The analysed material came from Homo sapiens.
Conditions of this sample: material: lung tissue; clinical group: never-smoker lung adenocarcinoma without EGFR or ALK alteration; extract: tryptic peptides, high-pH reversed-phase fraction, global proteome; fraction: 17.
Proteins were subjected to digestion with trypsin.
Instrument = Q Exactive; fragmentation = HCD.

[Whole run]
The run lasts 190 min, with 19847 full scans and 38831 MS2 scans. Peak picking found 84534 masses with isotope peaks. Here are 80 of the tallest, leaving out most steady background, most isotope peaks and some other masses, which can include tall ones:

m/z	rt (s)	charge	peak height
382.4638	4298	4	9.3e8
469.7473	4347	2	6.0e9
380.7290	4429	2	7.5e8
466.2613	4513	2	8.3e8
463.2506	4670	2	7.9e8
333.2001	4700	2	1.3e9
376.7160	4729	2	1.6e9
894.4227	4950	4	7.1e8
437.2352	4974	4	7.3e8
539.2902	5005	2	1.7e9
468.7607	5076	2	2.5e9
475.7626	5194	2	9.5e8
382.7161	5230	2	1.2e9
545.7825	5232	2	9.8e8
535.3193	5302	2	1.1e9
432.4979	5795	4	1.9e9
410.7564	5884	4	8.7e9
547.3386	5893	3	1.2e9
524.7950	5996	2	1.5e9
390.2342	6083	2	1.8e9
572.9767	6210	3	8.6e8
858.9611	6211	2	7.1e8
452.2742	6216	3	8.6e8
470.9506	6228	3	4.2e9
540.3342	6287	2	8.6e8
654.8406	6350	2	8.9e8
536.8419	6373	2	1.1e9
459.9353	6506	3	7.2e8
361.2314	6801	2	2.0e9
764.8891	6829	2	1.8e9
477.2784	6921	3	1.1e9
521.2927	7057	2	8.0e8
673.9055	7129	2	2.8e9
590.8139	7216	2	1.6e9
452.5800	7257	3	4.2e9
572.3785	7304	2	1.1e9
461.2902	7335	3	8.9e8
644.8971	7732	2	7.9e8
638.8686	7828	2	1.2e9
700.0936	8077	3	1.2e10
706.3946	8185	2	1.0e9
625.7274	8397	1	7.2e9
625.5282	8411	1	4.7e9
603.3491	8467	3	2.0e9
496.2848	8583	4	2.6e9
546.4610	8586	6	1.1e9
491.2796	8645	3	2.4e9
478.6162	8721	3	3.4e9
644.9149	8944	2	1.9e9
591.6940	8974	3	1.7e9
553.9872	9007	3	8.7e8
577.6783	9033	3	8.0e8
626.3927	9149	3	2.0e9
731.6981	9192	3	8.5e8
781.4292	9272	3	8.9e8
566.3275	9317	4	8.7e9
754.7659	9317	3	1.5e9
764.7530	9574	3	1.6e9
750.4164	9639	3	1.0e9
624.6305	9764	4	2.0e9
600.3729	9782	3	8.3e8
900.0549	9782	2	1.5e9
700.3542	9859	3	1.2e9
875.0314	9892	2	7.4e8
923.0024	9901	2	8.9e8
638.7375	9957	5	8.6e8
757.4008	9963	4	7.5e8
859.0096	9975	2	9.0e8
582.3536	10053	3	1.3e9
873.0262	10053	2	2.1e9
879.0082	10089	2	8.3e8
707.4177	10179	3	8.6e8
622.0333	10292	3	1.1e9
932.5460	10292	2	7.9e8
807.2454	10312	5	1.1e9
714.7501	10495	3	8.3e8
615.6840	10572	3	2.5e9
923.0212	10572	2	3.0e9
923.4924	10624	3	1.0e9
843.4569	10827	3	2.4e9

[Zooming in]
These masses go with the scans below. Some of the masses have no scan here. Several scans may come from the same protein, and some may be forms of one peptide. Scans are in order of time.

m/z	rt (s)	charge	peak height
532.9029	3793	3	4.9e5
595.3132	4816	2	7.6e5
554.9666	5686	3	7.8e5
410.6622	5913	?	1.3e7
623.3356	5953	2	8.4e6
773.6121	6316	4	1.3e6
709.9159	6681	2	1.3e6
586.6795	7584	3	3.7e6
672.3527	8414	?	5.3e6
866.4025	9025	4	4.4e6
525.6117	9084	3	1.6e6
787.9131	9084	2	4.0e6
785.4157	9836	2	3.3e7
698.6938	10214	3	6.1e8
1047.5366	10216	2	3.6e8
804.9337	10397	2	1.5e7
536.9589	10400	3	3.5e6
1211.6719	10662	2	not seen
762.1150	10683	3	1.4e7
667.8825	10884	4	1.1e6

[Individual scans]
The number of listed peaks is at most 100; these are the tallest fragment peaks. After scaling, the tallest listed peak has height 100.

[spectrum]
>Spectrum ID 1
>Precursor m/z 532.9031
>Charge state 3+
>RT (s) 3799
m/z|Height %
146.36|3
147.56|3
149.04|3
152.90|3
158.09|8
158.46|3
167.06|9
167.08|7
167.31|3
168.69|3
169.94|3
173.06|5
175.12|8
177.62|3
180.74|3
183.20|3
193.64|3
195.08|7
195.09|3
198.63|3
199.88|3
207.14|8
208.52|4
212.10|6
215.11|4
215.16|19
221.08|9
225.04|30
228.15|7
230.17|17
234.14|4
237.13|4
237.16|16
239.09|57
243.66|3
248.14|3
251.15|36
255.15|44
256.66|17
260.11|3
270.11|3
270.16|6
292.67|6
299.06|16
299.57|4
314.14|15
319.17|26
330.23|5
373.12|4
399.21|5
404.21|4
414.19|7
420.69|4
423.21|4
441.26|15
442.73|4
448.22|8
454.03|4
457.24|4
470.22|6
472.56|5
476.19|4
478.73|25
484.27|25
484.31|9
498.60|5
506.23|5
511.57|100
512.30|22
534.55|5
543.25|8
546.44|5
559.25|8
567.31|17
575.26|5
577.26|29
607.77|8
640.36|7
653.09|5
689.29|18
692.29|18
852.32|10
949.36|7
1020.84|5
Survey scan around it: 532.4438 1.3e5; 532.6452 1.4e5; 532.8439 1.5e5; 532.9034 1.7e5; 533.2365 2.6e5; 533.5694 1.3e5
Likeliest peptide: [TMT6plex]-RDM[Oxidation]PC[Carbamidomethyl]DEESGR
ID confidence: high
Fragment annotation: 175.12 -> y1 | 319.17 -> y3 | 448.22 -> y4 | 577.26 -> y5 | 692.29 -> y6 | 852.32 -> y7 | 949.36 -> y8 | 193.64 -> b1 2+ | 251.15 -> b2 2+ | 158.09 -> y1-NH3 | 215.11 -> y2-NH3 | 559.25 -> y5-H2O | 484.27 -> b2-NH3 | 511.57 -> p-CH4SO 3+ | 373.12 -> int(PC[Carbamidomethyl]D) | 230.17 -> intact tag

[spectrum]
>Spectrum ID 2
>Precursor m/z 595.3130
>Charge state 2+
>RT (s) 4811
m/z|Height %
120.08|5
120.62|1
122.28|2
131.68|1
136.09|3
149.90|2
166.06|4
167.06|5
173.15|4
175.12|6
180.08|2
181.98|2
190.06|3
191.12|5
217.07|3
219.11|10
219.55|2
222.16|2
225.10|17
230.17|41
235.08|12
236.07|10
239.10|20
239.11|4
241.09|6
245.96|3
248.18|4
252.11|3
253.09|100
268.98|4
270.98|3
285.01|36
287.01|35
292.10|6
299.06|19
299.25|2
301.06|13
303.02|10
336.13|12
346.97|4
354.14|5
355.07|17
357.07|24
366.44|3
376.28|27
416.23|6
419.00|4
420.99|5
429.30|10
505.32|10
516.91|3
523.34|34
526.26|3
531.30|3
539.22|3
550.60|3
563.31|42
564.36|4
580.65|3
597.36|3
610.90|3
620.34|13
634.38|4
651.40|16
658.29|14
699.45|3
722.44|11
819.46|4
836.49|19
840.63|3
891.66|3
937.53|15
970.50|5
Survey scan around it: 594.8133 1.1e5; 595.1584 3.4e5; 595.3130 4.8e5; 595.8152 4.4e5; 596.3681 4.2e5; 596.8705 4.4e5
Likeliest peptide: DHTNAQFK[TMT6plex]
ID confidence: high
Fragment annotation: 376.28 -> y1 | 523.34 -> y2 | 651.40 -> y3 | 722.44 -> y4 | 836.49 -> y5 | 937.53 -> y6 | 253.09 -> b2 | 354.14 -> b3 | 539.22 -> b5 | 634.38 -> y3-NH3 | 819.46 -> y5-NH3 | 235.08 -> b2-H2O | 336.13 -> b3-H2O | 225.10 -> a2 | 120.08 -> imm(F) | 230.17 -> intact tag

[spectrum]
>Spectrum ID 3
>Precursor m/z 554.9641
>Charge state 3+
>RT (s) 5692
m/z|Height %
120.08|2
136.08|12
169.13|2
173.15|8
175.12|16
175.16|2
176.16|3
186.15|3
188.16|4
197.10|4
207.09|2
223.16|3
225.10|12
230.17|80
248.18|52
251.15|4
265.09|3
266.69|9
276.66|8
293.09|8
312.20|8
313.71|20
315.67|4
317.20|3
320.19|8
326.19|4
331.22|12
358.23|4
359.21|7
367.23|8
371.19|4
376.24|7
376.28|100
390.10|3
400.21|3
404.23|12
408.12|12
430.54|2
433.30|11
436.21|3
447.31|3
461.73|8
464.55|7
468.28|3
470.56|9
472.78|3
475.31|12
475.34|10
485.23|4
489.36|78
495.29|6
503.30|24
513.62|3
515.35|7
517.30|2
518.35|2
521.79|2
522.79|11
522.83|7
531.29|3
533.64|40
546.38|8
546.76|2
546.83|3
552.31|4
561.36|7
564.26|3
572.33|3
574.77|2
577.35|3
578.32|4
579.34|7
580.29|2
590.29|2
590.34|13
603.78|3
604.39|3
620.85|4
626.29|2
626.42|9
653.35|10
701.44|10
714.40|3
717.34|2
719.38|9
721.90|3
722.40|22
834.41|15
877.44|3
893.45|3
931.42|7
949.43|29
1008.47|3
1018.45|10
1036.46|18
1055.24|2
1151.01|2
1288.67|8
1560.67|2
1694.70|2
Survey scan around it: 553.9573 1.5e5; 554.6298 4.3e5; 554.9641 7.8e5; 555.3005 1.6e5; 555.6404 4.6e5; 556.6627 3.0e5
Likeliest peptide: [TMT6plex]-SSVSEDDSHLK[TMT6plex] as its M+1 isotope
ID confidence: high
Fragment annotation: 376.28 -> y1 | 489.36 -> y2 | 626.42 -> y3 | 313.71 -> y3 2+ | 580.29 -> y8 2+ | 317.20 -> b1 | 404.23 -> b2 | 503.30 -> b3 | 590.34 -> b4 | 719.38 -> b5 | 834.41 -> b6 | 949.43 -> b7 | 1036.46 -> b8 | 572.33 -> b4-H2O | 931.42 -> b7-H2O | 1018.45 -> b8-H2O | 376.24 -> a2 | 475.31 -> a3 | 1008.47 -> a8 | 230.17 -> intact tag

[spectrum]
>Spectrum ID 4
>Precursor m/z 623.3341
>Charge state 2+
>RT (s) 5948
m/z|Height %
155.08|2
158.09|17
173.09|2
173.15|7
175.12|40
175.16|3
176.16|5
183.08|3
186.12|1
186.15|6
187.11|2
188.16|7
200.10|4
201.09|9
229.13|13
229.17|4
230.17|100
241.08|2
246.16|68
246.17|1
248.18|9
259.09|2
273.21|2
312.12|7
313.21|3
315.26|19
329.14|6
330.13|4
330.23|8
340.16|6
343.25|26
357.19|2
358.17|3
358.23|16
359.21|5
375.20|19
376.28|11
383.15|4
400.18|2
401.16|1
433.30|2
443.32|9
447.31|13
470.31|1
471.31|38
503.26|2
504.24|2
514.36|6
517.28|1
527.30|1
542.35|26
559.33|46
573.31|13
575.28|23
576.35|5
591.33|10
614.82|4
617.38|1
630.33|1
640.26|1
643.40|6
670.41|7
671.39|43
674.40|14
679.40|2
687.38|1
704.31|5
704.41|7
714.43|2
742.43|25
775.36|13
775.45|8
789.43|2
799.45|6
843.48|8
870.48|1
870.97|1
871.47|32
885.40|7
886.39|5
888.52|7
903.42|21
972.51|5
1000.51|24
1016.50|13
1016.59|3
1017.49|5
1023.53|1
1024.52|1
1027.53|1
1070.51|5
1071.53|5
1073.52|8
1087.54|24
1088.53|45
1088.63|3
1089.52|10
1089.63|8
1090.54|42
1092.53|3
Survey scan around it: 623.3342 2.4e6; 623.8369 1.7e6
Likeliest peptide: [TMT6plex]-LQAEAEEAR
ID confidence: high
Fragment annotation: 175.12 -> y1 | 246.16 -> y2 | 375.20 -> y3 | 504.24 -> y4 | 575.28 -> y5 | 704.31 -> y6 | 775.36 -> y7 | 903.42 -> y8 | 343.25 -> b1 | 471.31 -> b2 | 542.35 -> b3 | 671.39 -> b4 | 742.43 -> b5 | 871.47 -> b6 | 1000.51 -> b7 | 158.09 -> y1-NH3 | 229.13 -> y2-NH3 | 357.19 -> y3-H2O | 358.17 -> y3-NH3 | 885.40 -> y8-H2O | 886.39 -> y8-NH3 | 315.26 -> a1 | 443.32 -> a2 | 514.36 -> a3 | 643.40 -> a4 | 714.43 -> a5 | 843.48 -> a6 | 614.82 -> p-NH3 2+ | 173.09 -> int(AE-CO) | 183.08 -> int(AE-H2O) | 200.10 -> int(QA) | 201.09 -> int(AE) | 241.08 -> int(EE-H2O) | 259.09 -> int(EE) | 312.12 -> int(EAE-H2O) | 329.14 -> int(QAE) | 330.13 -> int(EAE) | 400.18 -> int(QAEA) | 401.16 -> int(AEAE) | 230.17 -> intact tag

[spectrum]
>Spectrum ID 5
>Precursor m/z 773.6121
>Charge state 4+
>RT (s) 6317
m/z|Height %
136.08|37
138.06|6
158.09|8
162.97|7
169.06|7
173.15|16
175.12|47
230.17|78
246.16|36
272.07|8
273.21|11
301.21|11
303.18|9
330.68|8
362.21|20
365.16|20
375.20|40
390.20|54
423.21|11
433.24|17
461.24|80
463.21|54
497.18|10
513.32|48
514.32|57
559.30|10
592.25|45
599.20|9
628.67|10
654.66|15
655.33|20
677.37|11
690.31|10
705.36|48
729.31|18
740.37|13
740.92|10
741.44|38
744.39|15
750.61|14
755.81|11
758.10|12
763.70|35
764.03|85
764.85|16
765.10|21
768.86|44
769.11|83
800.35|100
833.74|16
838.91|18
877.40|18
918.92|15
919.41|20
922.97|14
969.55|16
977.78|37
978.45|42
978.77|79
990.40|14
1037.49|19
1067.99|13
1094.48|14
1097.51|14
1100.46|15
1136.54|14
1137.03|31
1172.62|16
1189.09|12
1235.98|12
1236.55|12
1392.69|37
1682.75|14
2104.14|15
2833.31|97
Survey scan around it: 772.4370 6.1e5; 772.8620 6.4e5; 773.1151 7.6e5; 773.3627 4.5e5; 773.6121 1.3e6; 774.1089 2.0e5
Likeliest peptide: [TMT6plex]-C[Carbamidomethyl]APFYNNRPWRPAEGQDAHEC[Carbamidomethyl]QR as its M+3 isotope
ID confidence: medium
Next best: [TMT6plex]-C[Carbamidomethyl]APFYNN[Deamidated]RPWRPAEGQDAHEC[Carbamidomethyl]QR as its M+2 isotope - very low; [TMT6plex]-C[Carbamidomethyl]APFYN[Deamidated]NRPWRPAEGQDAHEC[Carbamidomethyl]QR as its M+2 isotope - very low
Fragment annotation under the best match: 175.12 -> y1 | 303.18 -> y2 | 463.21 -> y3 | 592.25 -> y4 | 729.31 -> y5 | 365.16 -> y5 2+ | 800.35 -> y6 | 1100.46 -> y9 | 918.92 -> y15 2+ | 390.20 -> b1 | 461.24 -> b2 | 705.36 -> b4 | 763.70 -> b17 3+ | 158.09 -> y1-NH3 | 1136.54 -> b17-NH3 2+ | 362.21 -> a1 | 433.24 -> a2 | 677.37 -> a4 | 136.08 -> imm(Y) | 230.17 -> intact tag | 764.03 -> b17 3+ M+1 | 919.41 -> y15 2+ M+1 | 1137.03 -> b17-NH3 2+ M+1

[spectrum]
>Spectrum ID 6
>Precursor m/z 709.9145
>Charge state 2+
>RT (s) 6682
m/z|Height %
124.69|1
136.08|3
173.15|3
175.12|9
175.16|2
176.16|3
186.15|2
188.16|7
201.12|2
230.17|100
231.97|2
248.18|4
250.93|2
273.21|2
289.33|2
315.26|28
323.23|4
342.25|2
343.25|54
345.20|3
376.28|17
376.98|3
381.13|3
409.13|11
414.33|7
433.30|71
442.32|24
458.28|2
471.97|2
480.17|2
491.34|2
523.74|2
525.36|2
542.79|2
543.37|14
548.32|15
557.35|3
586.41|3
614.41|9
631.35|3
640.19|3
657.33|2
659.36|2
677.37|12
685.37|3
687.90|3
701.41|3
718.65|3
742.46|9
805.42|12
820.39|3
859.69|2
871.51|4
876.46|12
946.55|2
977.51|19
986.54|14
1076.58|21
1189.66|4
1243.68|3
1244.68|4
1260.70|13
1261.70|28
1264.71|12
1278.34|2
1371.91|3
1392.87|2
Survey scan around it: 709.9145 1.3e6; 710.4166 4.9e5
Likeliest peptide: [TMT6plex]-IVTAQEN[Deamidated]GK[TMT6plex]
ID confidence: high
Fragment annotation: 376.28 -> y1 | 433.30 -> y2 | 548.32 -> y3 | 677.37 -> y4 | 805.42 -> y5 | 876.46 -> y6 | 977.51 -> y7 | 1076.58 -> y8 | 343.25 -> b1 | 442.32 -> b2 | 543.37 -> b3 | 614.41 -> b4 | 742.46 -> b5 | 871.51 -> b6 | 986.54 -> b7 | 659.36 -> y4-H2O | 525.36 -> b3-H2O | 315.26 -> a1 | 414.33 -> a2 | 586.41 -> a4 | 701.41 -> p-NH3 2+ | 201.12 -> int(VT) | 230.17 -> intact tag

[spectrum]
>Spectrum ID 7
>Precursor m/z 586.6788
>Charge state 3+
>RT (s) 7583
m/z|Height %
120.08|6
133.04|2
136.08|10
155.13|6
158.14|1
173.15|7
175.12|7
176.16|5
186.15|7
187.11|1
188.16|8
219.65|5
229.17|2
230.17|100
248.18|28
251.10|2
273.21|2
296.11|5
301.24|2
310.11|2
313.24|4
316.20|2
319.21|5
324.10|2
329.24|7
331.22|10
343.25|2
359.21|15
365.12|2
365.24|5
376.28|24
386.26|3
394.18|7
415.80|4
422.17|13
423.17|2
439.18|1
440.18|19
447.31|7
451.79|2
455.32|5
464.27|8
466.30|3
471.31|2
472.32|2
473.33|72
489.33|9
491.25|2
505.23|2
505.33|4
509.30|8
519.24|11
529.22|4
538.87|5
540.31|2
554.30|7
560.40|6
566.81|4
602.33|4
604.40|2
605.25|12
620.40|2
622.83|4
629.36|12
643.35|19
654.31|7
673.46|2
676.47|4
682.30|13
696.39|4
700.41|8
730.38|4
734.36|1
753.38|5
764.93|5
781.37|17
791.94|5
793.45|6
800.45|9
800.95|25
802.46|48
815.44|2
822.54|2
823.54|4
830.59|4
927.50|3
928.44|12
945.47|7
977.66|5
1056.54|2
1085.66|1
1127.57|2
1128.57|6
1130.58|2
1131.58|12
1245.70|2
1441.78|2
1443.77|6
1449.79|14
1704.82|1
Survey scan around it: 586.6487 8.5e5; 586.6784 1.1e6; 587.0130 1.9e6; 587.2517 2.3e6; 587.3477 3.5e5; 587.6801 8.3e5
Likeliest peptide: [TMT6plex]-EC[Carbamidomethyl]YVFK[TMT6plex]PK[TMT6plex]
ID confidence: high
Fragment annotation: 376.28 -> y1 | 473.33 -> y2 | 830.59 -> y3 | 415.80 -> y3 2+ | 977.66 -> y4 | 489.33 -> y4 2+ | 538.87 -> y5 2+ | 620.40 -> y6 2+ | 700.41 -> y7 2+ | 359.21 -> b1 | 519.24 -> b2 | 682.30 -> b3 | 781.37 -> b4 | 928.44 -> b5 | 643.35 -> b6 2+ | 455.32 -> y2-H2O | 331.22 -> a1 | 491.25 -> a2 | 654.31 -> a3 | 753.38 -> a4 | 423.17 -> int(C[Carbamidomethyl]YV) | 604.40 -> int(VFK[TMT6plex]) | 120.08 -> imm(F) | 133.04 -> imm(C(cam)) | 136.08 -> imm(Y) | 230.17 -> intact tag

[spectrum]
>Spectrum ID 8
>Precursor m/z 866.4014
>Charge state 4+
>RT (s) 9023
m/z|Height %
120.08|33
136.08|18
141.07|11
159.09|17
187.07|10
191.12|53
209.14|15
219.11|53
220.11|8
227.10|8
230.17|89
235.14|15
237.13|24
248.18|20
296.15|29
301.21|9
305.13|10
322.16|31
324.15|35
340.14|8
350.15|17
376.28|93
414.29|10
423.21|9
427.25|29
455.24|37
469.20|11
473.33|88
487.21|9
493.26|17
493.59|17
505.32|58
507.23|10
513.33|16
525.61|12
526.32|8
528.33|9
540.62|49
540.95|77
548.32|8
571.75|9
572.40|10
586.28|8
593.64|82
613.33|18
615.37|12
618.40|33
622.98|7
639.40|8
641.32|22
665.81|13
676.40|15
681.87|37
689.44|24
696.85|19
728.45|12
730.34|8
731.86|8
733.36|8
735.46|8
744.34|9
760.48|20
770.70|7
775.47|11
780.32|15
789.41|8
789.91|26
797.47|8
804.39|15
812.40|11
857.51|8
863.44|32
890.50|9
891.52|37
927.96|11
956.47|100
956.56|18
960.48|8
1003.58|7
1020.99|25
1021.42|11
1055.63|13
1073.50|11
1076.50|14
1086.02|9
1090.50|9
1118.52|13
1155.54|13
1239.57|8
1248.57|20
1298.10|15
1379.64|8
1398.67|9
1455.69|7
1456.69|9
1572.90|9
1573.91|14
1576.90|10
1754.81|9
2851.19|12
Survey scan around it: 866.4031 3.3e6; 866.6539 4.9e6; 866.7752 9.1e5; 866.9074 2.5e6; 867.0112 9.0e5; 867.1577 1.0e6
Likeliest peptide: AFVHWYVGEGM[Oxidation]EEGEFSEAREDMAALEK[TMT6plex]
ID confidence: high
Fragment annotation: 376.28 -> y1 | 505.32 -> y2 | 618.40 -> y3 | 689.44 -> y4 | 760.48 -> y5 | 891.52 -> y6 | 681.87 -> y10 2+ | 789.91 -> y12 2+ | 863.44 -> y13 2+ | 927.96 -> y14 2+ | 956.47 -> y15 2+ | 1020.99 -> y16 2+ | 219.11 -> b2 | 455.24 -> b4 | 641.32 -> b5 | 804.39 -> b6 | 960.48 -> b8 | 1076.50 -> y17-H2O 2+ | 191.12 -> a2 | 427.25 -> a4 | 613.33 -> a5 | 423.21 -> int(VHW) | 487.21 -> int(HWY) | 586.28 -> int(VHWY) | 120.08 -> imm(F) | 136.08 -> imm(Y) | 159.09 -> imm(W) | 230.17 -> intact tag

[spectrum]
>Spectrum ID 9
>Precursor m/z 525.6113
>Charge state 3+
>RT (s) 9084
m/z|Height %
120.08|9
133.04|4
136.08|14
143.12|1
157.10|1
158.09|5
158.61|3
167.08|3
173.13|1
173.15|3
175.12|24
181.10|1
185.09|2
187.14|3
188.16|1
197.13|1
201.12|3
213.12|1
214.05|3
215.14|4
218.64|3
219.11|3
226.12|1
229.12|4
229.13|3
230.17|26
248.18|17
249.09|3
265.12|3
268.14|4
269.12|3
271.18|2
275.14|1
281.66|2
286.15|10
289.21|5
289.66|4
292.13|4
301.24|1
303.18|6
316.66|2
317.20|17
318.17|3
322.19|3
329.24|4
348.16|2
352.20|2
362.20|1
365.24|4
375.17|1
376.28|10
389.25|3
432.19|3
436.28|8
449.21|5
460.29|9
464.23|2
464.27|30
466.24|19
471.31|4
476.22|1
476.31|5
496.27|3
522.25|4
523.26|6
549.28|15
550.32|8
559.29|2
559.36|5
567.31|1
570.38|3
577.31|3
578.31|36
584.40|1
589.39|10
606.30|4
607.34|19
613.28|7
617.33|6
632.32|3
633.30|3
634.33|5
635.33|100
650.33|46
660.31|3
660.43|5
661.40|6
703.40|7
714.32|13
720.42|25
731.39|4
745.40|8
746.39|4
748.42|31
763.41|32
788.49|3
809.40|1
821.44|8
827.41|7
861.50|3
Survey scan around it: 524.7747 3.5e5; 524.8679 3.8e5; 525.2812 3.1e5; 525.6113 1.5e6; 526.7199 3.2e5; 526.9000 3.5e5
Likeliest peptide: [TMT6plex]-SFNGLLTM[Oxidation]YQR
ID confidence: high
Fragment annotation: 175.12 -> y1 | 303.18 -> y2 | 466.24 -> y3 | 613.28 -> y4 | 714.32 -> y5 | 827.41 -> y6 | 317.20 -> b1 | 464.27 -> b2 | 578.31 -> b3 | 635.33 -> b4 | 748.42 -> b5 | 861.50 -> b6 | 158.09 -> y1-NH3 | 286.15 -> y2-NH3 | 449.21 -> y3-NH3 | 549.28 -> y4-CH4SO | 650.33 -> y5-CH4SO | 763.41 -> y6-CH4SO | 809.40 -> y6-H2O | 617.33 -> b4-H2O | 731.39 -> b5-NH3 | 289.21 -> a1 | 436.28 -> a2 | 550.32 -> a3 | 607.34 -> a4 | 720.42 -> a5 | 187.14 -> int(LT-CO) | 197.13 -> int(LT-H2O) | 215.14 -> int(LT) | 249.09 -> int(TM[Oxidation]) | 292.13 -> int(YQ) | 120.08 -> imm(F) | 136.08 -> imm(Y) | 230.17 -> intact tag

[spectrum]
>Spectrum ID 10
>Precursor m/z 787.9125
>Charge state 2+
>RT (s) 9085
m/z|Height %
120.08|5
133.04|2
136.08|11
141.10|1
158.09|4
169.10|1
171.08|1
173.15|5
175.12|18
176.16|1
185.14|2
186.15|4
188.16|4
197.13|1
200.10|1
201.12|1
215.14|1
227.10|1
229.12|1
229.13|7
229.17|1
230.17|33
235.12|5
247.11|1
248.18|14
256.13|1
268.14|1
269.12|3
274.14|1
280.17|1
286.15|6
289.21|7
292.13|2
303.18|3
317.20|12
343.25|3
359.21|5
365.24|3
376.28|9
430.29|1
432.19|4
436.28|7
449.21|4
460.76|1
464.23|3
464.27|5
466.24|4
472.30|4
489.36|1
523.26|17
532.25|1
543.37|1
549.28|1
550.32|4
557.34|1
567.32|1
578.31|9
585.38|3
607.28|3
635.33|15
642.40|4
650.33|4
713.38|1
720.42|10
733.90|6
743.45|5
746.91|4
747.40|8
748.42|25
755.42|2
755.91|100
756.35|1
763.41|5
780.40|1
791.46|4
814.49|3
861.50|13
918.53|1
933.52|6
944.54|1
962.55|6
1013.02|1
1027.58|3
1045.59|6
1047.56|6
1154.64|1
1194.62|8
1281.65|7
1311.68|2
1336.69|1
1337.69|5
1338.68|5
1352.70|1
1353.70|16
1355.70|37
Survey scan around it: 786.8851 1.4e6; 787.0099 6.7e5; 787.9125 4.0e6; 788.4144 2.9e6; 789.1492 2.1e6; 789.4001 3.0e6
Same neutral mass as scan 9, at another charge and at about the same time. Shared peaks include that scan's b2, b3, b4, b5, b6, y1, y2 and y3.
Likeliest peptide: [TMT6plex]-SFNGLLTM[Oxidation]YQR
ID confidence: high
Fragment annotation: 175.12 -> y1 | 303.18 -> y2 | 466.24 -> y3 | 317.20 -> b1 | 464.27 -> b2 | 578.31 -> b3 | 635.33 -> b4 | 748.42 -> b5 | 861.50 -> b6 | 962.55 -> b7 | 158.09 -> y1-NH3 | 286.15 -> y2-NH3 | 449.21 -> y3-NH3 | 549.28 -> y4-CH4SO | 650.33 -> y5-CH4SO | 763.41 -> y6-CH4SO | 933.52 -> y8-CH4SO | 1047.56 -> y9-CH4SO | 1194.62 -> y10-CH4SO | 944.54 -> b7-H2O | 1045.59 -> b8-CH4SO | 289.21 -> a1 | 436.28 -> a2 | 550.32 -> a3 | 720.42 -> a5 | 755.91 -> p-CH4SO 2+ | 120.08 -> imm(F) | 136.08 -> imm(Y) | 230.17 -> intact tag

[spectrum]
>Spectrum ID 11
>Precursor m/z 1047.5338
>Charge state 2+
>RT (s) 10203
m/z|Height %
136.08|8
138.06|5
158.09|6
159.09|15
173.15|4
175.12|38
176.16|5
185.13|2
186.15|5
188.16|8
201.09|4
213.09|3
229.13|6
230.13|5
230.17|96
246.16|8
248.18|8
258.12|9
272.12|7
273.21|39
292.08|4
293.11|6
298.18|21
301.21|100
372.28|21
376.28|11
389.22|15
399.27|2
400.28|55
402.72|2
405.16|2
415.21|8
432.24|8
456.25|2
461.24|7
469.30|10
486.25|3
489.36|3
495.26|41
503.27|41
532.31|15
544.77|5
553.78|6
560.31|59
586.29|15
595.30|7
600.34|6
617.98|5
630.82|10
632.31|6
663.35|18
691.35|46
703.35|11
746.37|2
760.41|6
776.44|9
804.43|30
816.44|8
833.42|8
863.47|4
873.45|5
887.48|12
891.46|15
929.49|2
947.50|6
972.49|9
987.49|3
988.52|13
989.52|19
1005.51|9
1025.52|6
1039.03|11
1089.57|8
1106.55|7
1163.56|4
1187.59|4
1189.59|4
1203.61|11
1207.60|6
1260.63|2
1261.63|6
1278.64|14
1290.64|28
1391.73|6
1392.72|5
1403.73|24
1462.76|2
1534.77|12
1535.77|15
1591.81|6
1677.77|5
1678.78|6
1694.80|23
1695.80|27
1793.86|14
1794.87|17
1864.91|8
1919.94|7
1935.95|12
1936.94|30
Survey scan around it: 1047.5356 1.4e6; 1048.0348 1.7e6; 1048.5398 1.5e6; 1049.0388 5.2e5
Likeliest peptide: [TMT6plex]-AVC[Carbamidomethyl]MLSNTTAIAEAWAR
ID confidence: high
Fragment annotation: 175.12 -> y1 | 246.16 -> y2 | 432.24 -> y3 | 503.27 -> y4 | 632.31 -> y5 | 703.35 -> y6 | 816.44 -> y7 | 887.48 -> y8 | 988.52 -> y9 | 1089.57 -> y10 | 1203.61 -> y11 | 1290.64 -> y12 | 1403.73 -> y13 | 1534.77 -> y14 | 1694.80 -> y15 | 1793.86 -> y16 | 301.21 -> b1 | 400.28 -> b2 | 560.31 -> b3 | 691.35 -> b4 | 804.43 -> b5 | 891.46 -> b6 | 1005.51 -> b7 | 1106.55 -> b8 | 1207.60 -> b9 | 1278.64 -> b10 | 1391.73 -> b11 | 1462.76 -> b12 | 1591.81 -> b13 | 158.09 -> y1-NH3 | 229.13 -> y2-NH3 | 415.21 -> y3-NH3 | 486.25 -> y4-NH3 | 1677.77 -> y15-NH3 | 873.45 -> b6-H2O | 987.49 -> b7-H2O | 1189.59 -> b9-H2O | 1260.63 -> b10-H2O | 273.21 -> a1 | 372.28 -> a2 | 532.31 -> a3 | 663.35 -> a4 | 776.44 -> a5 | 863.47 -> a6 | 1039.03 -> p-NH3 2+ | 185.13 -> int(AI) | 201.09 -> int(AE) | 230.13 -> int(AW-CO) | 258.12 -> int(AW) | 272.12 -> int(AEA) | 292.08 -> int(C[Carbamidomethyl]M) | 405.16 -> int(C[Carbamidomethyl]ML) | 159.09 -> imm(W) | 230.17 -> intact tag | 1535.77 -> y14 M+1 | 1678.78 -> y15-NH3 M+1 | 1695.80 -> y15 M+1 | 1794.87 -> y16 M+1

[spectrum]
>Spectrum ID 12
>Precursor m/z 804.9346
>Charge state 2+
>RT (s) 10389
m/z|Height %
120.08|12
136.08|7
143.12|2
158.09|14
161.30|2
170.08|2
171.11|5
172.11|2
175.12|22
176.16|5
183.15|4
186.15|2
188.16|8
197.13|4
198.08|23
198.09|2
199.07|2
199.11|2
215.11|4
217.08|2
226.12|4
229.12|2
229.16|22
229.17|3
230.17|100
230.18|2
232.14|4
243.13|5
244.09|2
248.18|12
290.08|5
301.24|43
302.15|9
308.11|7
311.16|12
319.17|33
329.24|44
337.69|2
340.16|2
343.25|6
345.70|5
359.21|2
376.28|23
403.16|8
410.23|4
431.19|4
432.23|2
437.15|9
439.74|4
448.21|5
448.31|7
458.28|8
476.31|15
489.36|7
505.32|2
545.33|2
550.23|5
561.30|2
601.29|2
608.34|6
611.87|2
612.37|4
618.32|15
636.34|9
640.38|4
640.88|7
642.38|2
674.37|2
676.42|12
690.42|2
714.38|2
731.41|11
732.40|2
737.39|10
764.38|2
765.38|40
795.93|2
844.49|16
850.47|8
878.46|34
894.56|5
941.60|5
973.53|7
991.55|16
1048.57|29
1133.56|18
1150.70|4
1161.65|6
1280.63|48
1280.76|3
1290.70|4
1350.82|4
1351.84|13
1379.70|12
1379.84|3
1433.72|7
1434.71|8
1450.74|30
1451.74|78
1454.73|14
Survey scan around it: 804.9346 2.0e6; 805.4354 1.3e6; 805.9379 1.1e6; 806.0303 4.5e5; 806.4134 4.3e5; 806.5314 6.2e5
Likeliest peptide: [TMT6plex]-VFC[Carbamidomethyl]ELLGLESGR
ID confidence: high
Fragment annotation: 175.12 -> y1 | 232.14 -> y2 | 319.17 -> y3 | 448.21 -> y4 | 561.30 -> y5 | 618.32 -> y6 | 731.41 -> y7 | 844.49 -> y8 | 973.53 -> y9 | 1133.56 -> y10 | 1280.63 -> y11 | 329.24 -> b1 | 476.31 -> b2 | 636.34 -> b3 | 765.38 -> b4 | 878.46 -> b5 | 991.55 -> b6 | 1048.57 -> b7 | 1161.65 -> b8 | 1290.70 -> b9 | 158.09 -> y1-NH3 | 215.11 -> y2-NH3 | 302.15 -> y3-NH3 | 431.19 -> y4-NH3 | 601.29 -> y6-NH3 | 714.38 -> y7-NH3 | 301.24 -> a1 | 448.31 -> a2 | 608.34 -> a3 | 737.39 -> a4 | 850.47 -> a5 | 795.93 -> p-H2O 2+ | 143.12 -> int(LG-CO) | 171.11 -> int(LG) | 199.07 -> int(ES-H2O) | 217.08 -> int(ES) | 243.13 -> int(EL) | 290.08 -> int(C[Carbamidomethyl]E) | 308.11 -> int(FC[Carbamidomethyl]) | 403.16 -> int(C[Carbamidomethyl]EL) | 437.15 -> int(FC[Carbamidomethyl]E) | 550.23 -> int(FC[Carbamidomethyl]EL) | 120.08 -> imm(F) | 230.17 -> intact tag

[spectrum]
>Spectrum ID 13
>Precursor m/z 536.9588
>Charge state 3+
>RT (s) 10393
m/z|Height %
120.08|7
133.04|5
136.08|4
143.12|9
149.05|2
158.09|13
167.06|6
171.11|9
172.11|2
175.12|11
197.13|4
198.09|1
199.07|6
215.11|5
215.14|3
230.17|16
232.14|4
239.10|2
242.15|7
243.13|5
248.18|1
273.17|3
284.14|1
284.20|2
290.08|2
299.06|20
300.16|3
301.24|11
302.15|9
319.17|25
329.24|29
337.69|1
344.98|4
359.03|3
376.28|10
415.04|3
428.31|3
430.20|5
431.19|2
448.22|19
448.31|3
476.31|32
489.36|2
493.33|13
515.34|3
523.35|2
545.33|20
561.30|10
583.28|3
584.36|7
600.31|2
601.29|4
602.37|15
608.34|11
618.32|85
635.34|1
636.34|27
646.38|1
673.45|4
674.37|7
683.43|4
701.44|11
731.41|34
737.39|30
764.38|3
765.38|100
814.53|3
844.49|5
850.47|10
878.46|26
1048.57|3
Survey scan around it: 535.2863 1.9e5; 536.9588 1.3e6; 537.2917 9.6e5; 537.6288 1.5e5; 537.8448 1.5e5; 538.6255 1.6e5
Same neutral mass as scan 12, in a different charge state and at about the same time. Recurring here: scan 12's y1, y2, y3, y4, y5, y6, y7 and y8.
Likeliest peptide: [TMT6plex]-VFC[Carbamidomethyl]ELLGLESGR
ID confidence: high
Fragment annotation: 175.12 -> y1 | 232.14 -> y2 | 319.17 -> y3 | 448.22 -> y4 | 561.30 -> y5 | 618.32 -> y6 | 731.41 -> y7 | 844.49 -> y8 | 329.24 -> b1 | 476.31 -> b2 | 636.34 -> b3 | 765.38 -> b4 | 878.46 -> b5 | 1048.57 -> b7 | 158.09 -> y1-NH3 | 215.11 -> y2-NH3 | 302.15 -> y3-NH3 | 430.20 -> y4-H2O | 431.19 -> y4-NH3 | 600.31 -> y6-H2O | 601.29 -> y6-NH3 | 301.24 -> a1 | 448.31 -> a2 | 608.34 -> a3 | 737.39 -> a4 | 850.47 -> a5 | 143.12 -> int(LG-CO) | 171.11 -> int(LG) | 215.14 -> int(EL-CO) | 243.13 -> int(EL) | 284.20 -> int(LLG) | 290.08 -> int(C[Carbamidomethyl]E) | 300.16 -> int(GLE) | 120.08 -> imm(F) | 133.04 -> imm(C(cam)) | 230.17 -> intact tag

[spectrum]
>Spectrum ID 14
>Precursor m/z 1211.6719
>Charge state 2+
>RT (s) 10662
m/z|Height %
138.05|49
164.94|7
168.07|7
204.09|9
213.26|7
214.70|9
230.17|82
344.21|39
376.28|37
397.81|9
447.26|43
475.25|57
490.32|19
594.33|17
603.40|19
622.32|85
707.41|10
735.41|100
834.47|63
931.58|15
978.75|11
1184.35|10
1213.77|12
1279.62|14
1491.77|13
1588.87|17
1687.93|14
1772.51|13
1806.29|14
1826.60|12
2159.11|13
Likeliest peptide: [TMT6plex]-NMFLVGEGDSVITQVLNK[TMT6plex]
ID confidence: high
Fragment annotation: 376.28 -> y1 | 490.32 -> y2 | 603.40 -> y3 | 931.58 -> y6 | 1588.87 -> y13 | 1687.93 -> y14 | 344.21 -> b1 | 475.25 -> b2 | 622.32 -> b3 | 735.41 -> b4 | 834.47 -> b5 | 1279.62 -> b10 | 1491.77 -> b12 | 447.26 -> a2 | 594.33 -> a3 | 707.41 -> a4 | 230.17 -> intact tag

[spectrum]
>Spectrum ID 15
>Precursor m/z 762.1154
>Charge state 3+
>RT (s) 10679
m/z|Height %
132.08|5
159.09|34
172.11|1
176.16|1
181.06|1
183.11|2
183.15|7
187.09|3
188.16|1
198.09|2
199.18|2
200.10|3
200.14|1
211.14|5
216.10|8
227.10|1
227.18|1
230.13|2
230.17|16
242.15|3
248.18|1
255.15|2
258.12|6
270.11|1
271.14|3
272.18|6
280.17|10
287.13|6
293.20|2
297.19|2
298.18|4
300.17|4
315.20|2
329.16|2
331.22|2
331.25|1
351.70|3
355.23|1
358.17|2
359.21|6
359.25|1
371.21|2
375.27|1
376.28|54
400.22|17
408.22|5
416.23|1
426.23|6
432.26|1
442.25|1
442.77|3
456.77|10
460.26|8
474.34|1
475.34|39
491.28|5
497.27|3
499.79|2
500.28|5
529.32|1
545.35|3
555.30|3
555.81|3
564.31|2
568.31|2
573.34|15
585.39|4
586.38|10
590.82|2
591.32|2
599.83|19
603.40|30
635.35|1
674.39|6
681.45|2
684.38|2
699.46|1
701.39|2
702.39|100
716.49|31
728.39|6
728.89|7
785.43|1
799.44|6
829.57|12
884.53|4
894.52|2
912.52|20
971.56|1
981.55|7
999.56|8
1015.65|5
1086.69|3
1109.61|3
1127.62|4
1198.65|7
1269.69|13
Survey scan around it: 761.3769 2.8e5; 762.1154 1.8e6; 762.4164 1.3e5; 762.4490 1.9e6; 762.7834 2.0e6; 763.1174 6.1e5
Likeliest peptide: [TMT6plex]-ETLEPLSQAAWLLQVK[TMT6plex]
ID confidence: high
Fragment annotation: 376.28 -> y1 | 475.34 -> y2 | 603.40 -> y3 | 716.49 -> y4 | 829.57 -> y5 | 1015.65 -> y6 | 1086.69 -> y7 | 359.21 -> b1 | 460.26 -> b2 | 573.34 -> b3 | 702.39 -> b4 | 799.44 -> b5 | 912.52 -> b6 | 999.56 -> b7 | 1127.62 -> b8 | 1198.65 -> b9 | 1269.69 -> b10 | 359.25 -> y1-NH3 | 585.39 -> y3-H2O | 586.38 -> y3-NH3 | 699.46 -> y4-NH3 | 442.25 -> b2-H2O | 684.38 -> b4-H2O | 894.52 -> b6-H2O | 981.55 -> b7-H2O | 1109.61 -> b8-H2O | 331.22 -> a1 | 432.26 -> a2 | 545.35 -> a3 | 674.39 -> a4 | 884.53 -> a6 | 971.56 -> a7 | 172.11 -> int(QA-CO) | 183.15 -> int(PL-CO) | 198.09 -> int(SQ-H2O) | 199.18 -> int(LL-CO) | 200.10 -> int(QA) | 211.14 -> int(PL) | 216.10 -> int(SQ) | 227.10 -> int(EP) | 227.18 -> int(LL) | 230.13 -> int(AW-CO) | 242.15 -> int(LQ) | 258.12 -> int(AW) | 271.14 -> int(QAA) | 272.18 -> int(WL-CO) | 280.17 -> int(PLS-H2O) | 287.13 -> int(SQA) | 298.18 -> int(PLS) | 300.17 -> int(WL) | 329.16 -> int(AAW) | 355.23 -> int(LLQ) | 358.17 -> int(SQAA) | 371.21 -> int(AWL) | 426.23 -> int(PLSQ) | 497.27 -> int(PLSQA) | 568.31 -> int(PLSQAA) | 159.09 -> imm(W) | 230.17 -> intact tag

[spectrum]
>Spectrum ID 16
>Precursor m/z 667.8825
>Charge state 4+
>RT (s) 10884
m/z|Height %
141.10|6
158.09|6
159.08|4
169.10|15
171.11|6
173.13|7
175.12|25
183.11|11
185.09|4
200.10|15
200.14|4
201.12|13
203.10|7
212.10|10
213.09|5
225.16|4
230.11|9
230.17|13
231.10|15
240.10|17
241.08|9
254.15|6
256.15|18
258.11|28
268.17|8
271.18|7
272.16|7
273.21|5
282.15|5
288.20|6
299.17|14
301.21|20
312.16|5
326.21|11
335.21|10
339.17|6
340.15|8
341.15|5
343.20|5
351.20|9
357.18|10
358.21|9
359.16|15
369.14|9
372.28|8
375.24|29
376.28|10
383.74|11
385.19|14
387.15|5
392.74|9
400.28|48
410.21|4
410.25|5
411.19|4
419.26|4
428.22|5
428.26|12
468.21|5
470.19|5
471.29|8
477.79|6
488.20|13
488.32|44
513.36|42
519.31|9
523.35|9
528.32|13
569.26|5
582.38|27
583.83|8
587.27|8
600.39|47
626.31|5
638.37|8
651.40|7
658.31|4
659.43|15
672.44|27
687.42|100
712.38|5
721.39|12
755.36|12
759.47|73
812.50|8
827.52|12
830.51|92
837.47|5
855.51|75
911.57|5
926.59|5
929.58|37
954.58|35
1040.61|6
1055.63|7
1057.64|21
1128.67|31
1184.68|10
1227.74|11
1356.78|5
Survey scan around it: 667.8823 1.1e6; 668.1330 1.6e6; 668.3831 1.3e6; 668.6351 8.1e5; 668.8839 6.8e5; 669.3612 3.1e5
Likeliest peptide: [TMT6plex]-AVLSSPAVTEQEVAQVASAILSLR
ID confidence: high
Fragment annotation: 175.12 -> y1 | 288.20 -> y2 | 375.24 -> y3 | 488.32 -> y4 | 672.44 -> y6 | 759.47 -> y7 | 830.51 -> y8 | 929.58 -> y9 | 1057.64 -> y10 | 1128.67 -> y11 | 1227.74 -> y12 | 1356.78 -> y13 | 301.21 -> b1 | 400.28 -> b2 | 513.36 -> b3 | 600.39 -> b4 | 687.42 -> b5 | 855.51 -> b7 | 954.58 -> b8 | 1055.63 -> b9 | 1184.68 -> b10 | 158.09 -> y1-NH3 | 271.18 -> y2-NH3 | 358.21 -> y3-NH3 | 471.29 -> y4-NH3 | 812.50 -> y8-H2O | 911.57 -> y9-H2O | 1040.61 -> y10-NH3 | 582.38 -> b4-H2O | 273.21 -> a1 | 372.28 -> a2 | 659.43 -> a5 | 827.52 -> a7 | 926.59 -> a8 | 141.10 -> int(PA-CO) | 159.08 -> int(AS) | 169.10 -> int(PA) | 171.11 -> int(AV) | 173.13 -> int(LS-CO) | 183.11 -> int(LS-H2O) | 185.09 -> int(SP) | 200.10 -> int(AQ) | 201.12 -> int(LS) | 203.10 -> int(TE-CO) | 212.10 -> int(ASA-H2O) | 213.09 -> int(TE-H2O) | 230.11 -> int(ASA) | 231.10 -> int(TE) | 240.10 -> int(EQ-H2O) | 254.15 -> int(AVT-H2O) | 258.11 -> int(EQ) | 268.17 -> int(PAV) | 272.16 -> int(AVT) | 299.17 -> int(VAQ) | 339.17 -> int(QEV-H2O) | 341.15 -> int(TEQ-H2O) | 343.20 -> int(ASAI) | 357.18 -> int(QEV) | 359.16 -> int(TEQ) | 369.14 -> int(EQE-H2O) | 387.15 -> int(EQE) | 428.22 -> int(QEVA) | 488.20 -> int(TEQE) | 626.31 -> int(PAVTEQ) | 230.17 -> intact tag

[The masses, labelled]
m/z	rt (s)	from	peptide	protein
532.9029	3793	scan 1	[TMT6plex]-RDM[Oxidation]PC[Carbamidomethyl]DEESGR	LAMB3
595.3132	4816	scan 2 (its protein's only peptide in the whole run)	DHTNAQFK[TMT6plex]	NDUFS3 (rests on one peptide)
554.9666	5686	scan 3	[TMT6plex]-SSVSEDDSHLK[TMT6plex] as its M+1 isotope	MYO5C
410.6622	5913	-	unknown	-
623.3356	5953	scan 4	[TMT6plex]-LQAEAEEAR	LAMB3
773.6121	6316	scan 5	[TMT6plex]-C[Carbamidomethyl]APFYNNRPWRPAEGQDAHEC[Carbamidomethyl]QR as its M+3 isotope (uncertain)	LAMB3
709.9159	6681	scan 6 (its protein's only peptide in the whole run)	[TMT6plex]-IVTAQEN[Deamidated]GK[TMT6plex]	WDR44 (rests on one peptide)
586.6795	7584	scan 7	[TMT6plex]-EC[Carbamidomethyl]YVFK[TMT6plex]PK[TMT6plex]	PLA2G4A
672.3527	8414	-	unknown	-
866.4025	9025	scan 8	AFVHWYVGEGM[Oxidation]EEGEFSEAREDMAALEK[TMT6plex]	TUBA1B (or a close relative)
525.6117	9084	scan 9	[TMT6plex]-SFNGLLTM[Oxidation]YQR	LAMB3
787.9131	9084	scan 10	[TMT6plex]-SFNGLLTM[Oxidation]YQR	LAMB3
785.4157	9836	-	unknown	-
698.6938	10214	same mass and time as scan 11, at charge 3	[TMT6plex]-AVC[Carbamidomethyl]MLSNTTAIAEAWAR	TUBA1B (or a close relative)
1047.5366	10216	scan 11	[TMT6plex]-AVC[Carbamidomethyl]MLSNTTAIAEAWAR	TUBA1B (or a close relative)
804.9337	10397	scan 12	[TMT6plex]-VFC[Carbamidomethyl]ELLGLESGR	MYO5C
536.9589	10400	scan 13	[TMT6plex]-VFC[Carbamidomethyl]ELLGLESGR	MYO5C
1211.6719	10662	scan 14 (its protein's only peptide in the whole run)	[TMT6plex]-NMFLVGEGDSVITQVLNK[TMT6plex]	PSIP1 (rests on one peptide)
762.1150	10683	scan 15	[TMT6plex]-ETLEPLSQAAWLLQVK[TMT6plex]	MYO5C
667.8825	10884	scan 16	[TMT6plex]-AVLSSPAVTEQEVAQVASAILSLR	LAMB3

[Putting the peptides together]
- Scans 1, 4, 5, 9, 10 and 16: 5 peptides of Laminin subunit beta-3 (LAMB3, Q13751). These scans cover residues 293-315, 440-450, 636-659, 688-698 and 962-970 of its 1172 residues.
- Scans 3, 12, 13 and 15: 3 peptides of Unconventional myosin-Vc (MYO5C, Q9NQX4). These scans cover residues 346-368 and 1629-1644 of its 1742 residues.
- Scans 8 and 11: 2 peptides of Tubulin alpha-1B chain (TUBA1B, P68363). These scans cover residues 374-390 and 403-430 of its 451 residues. Each could also come from a close relative.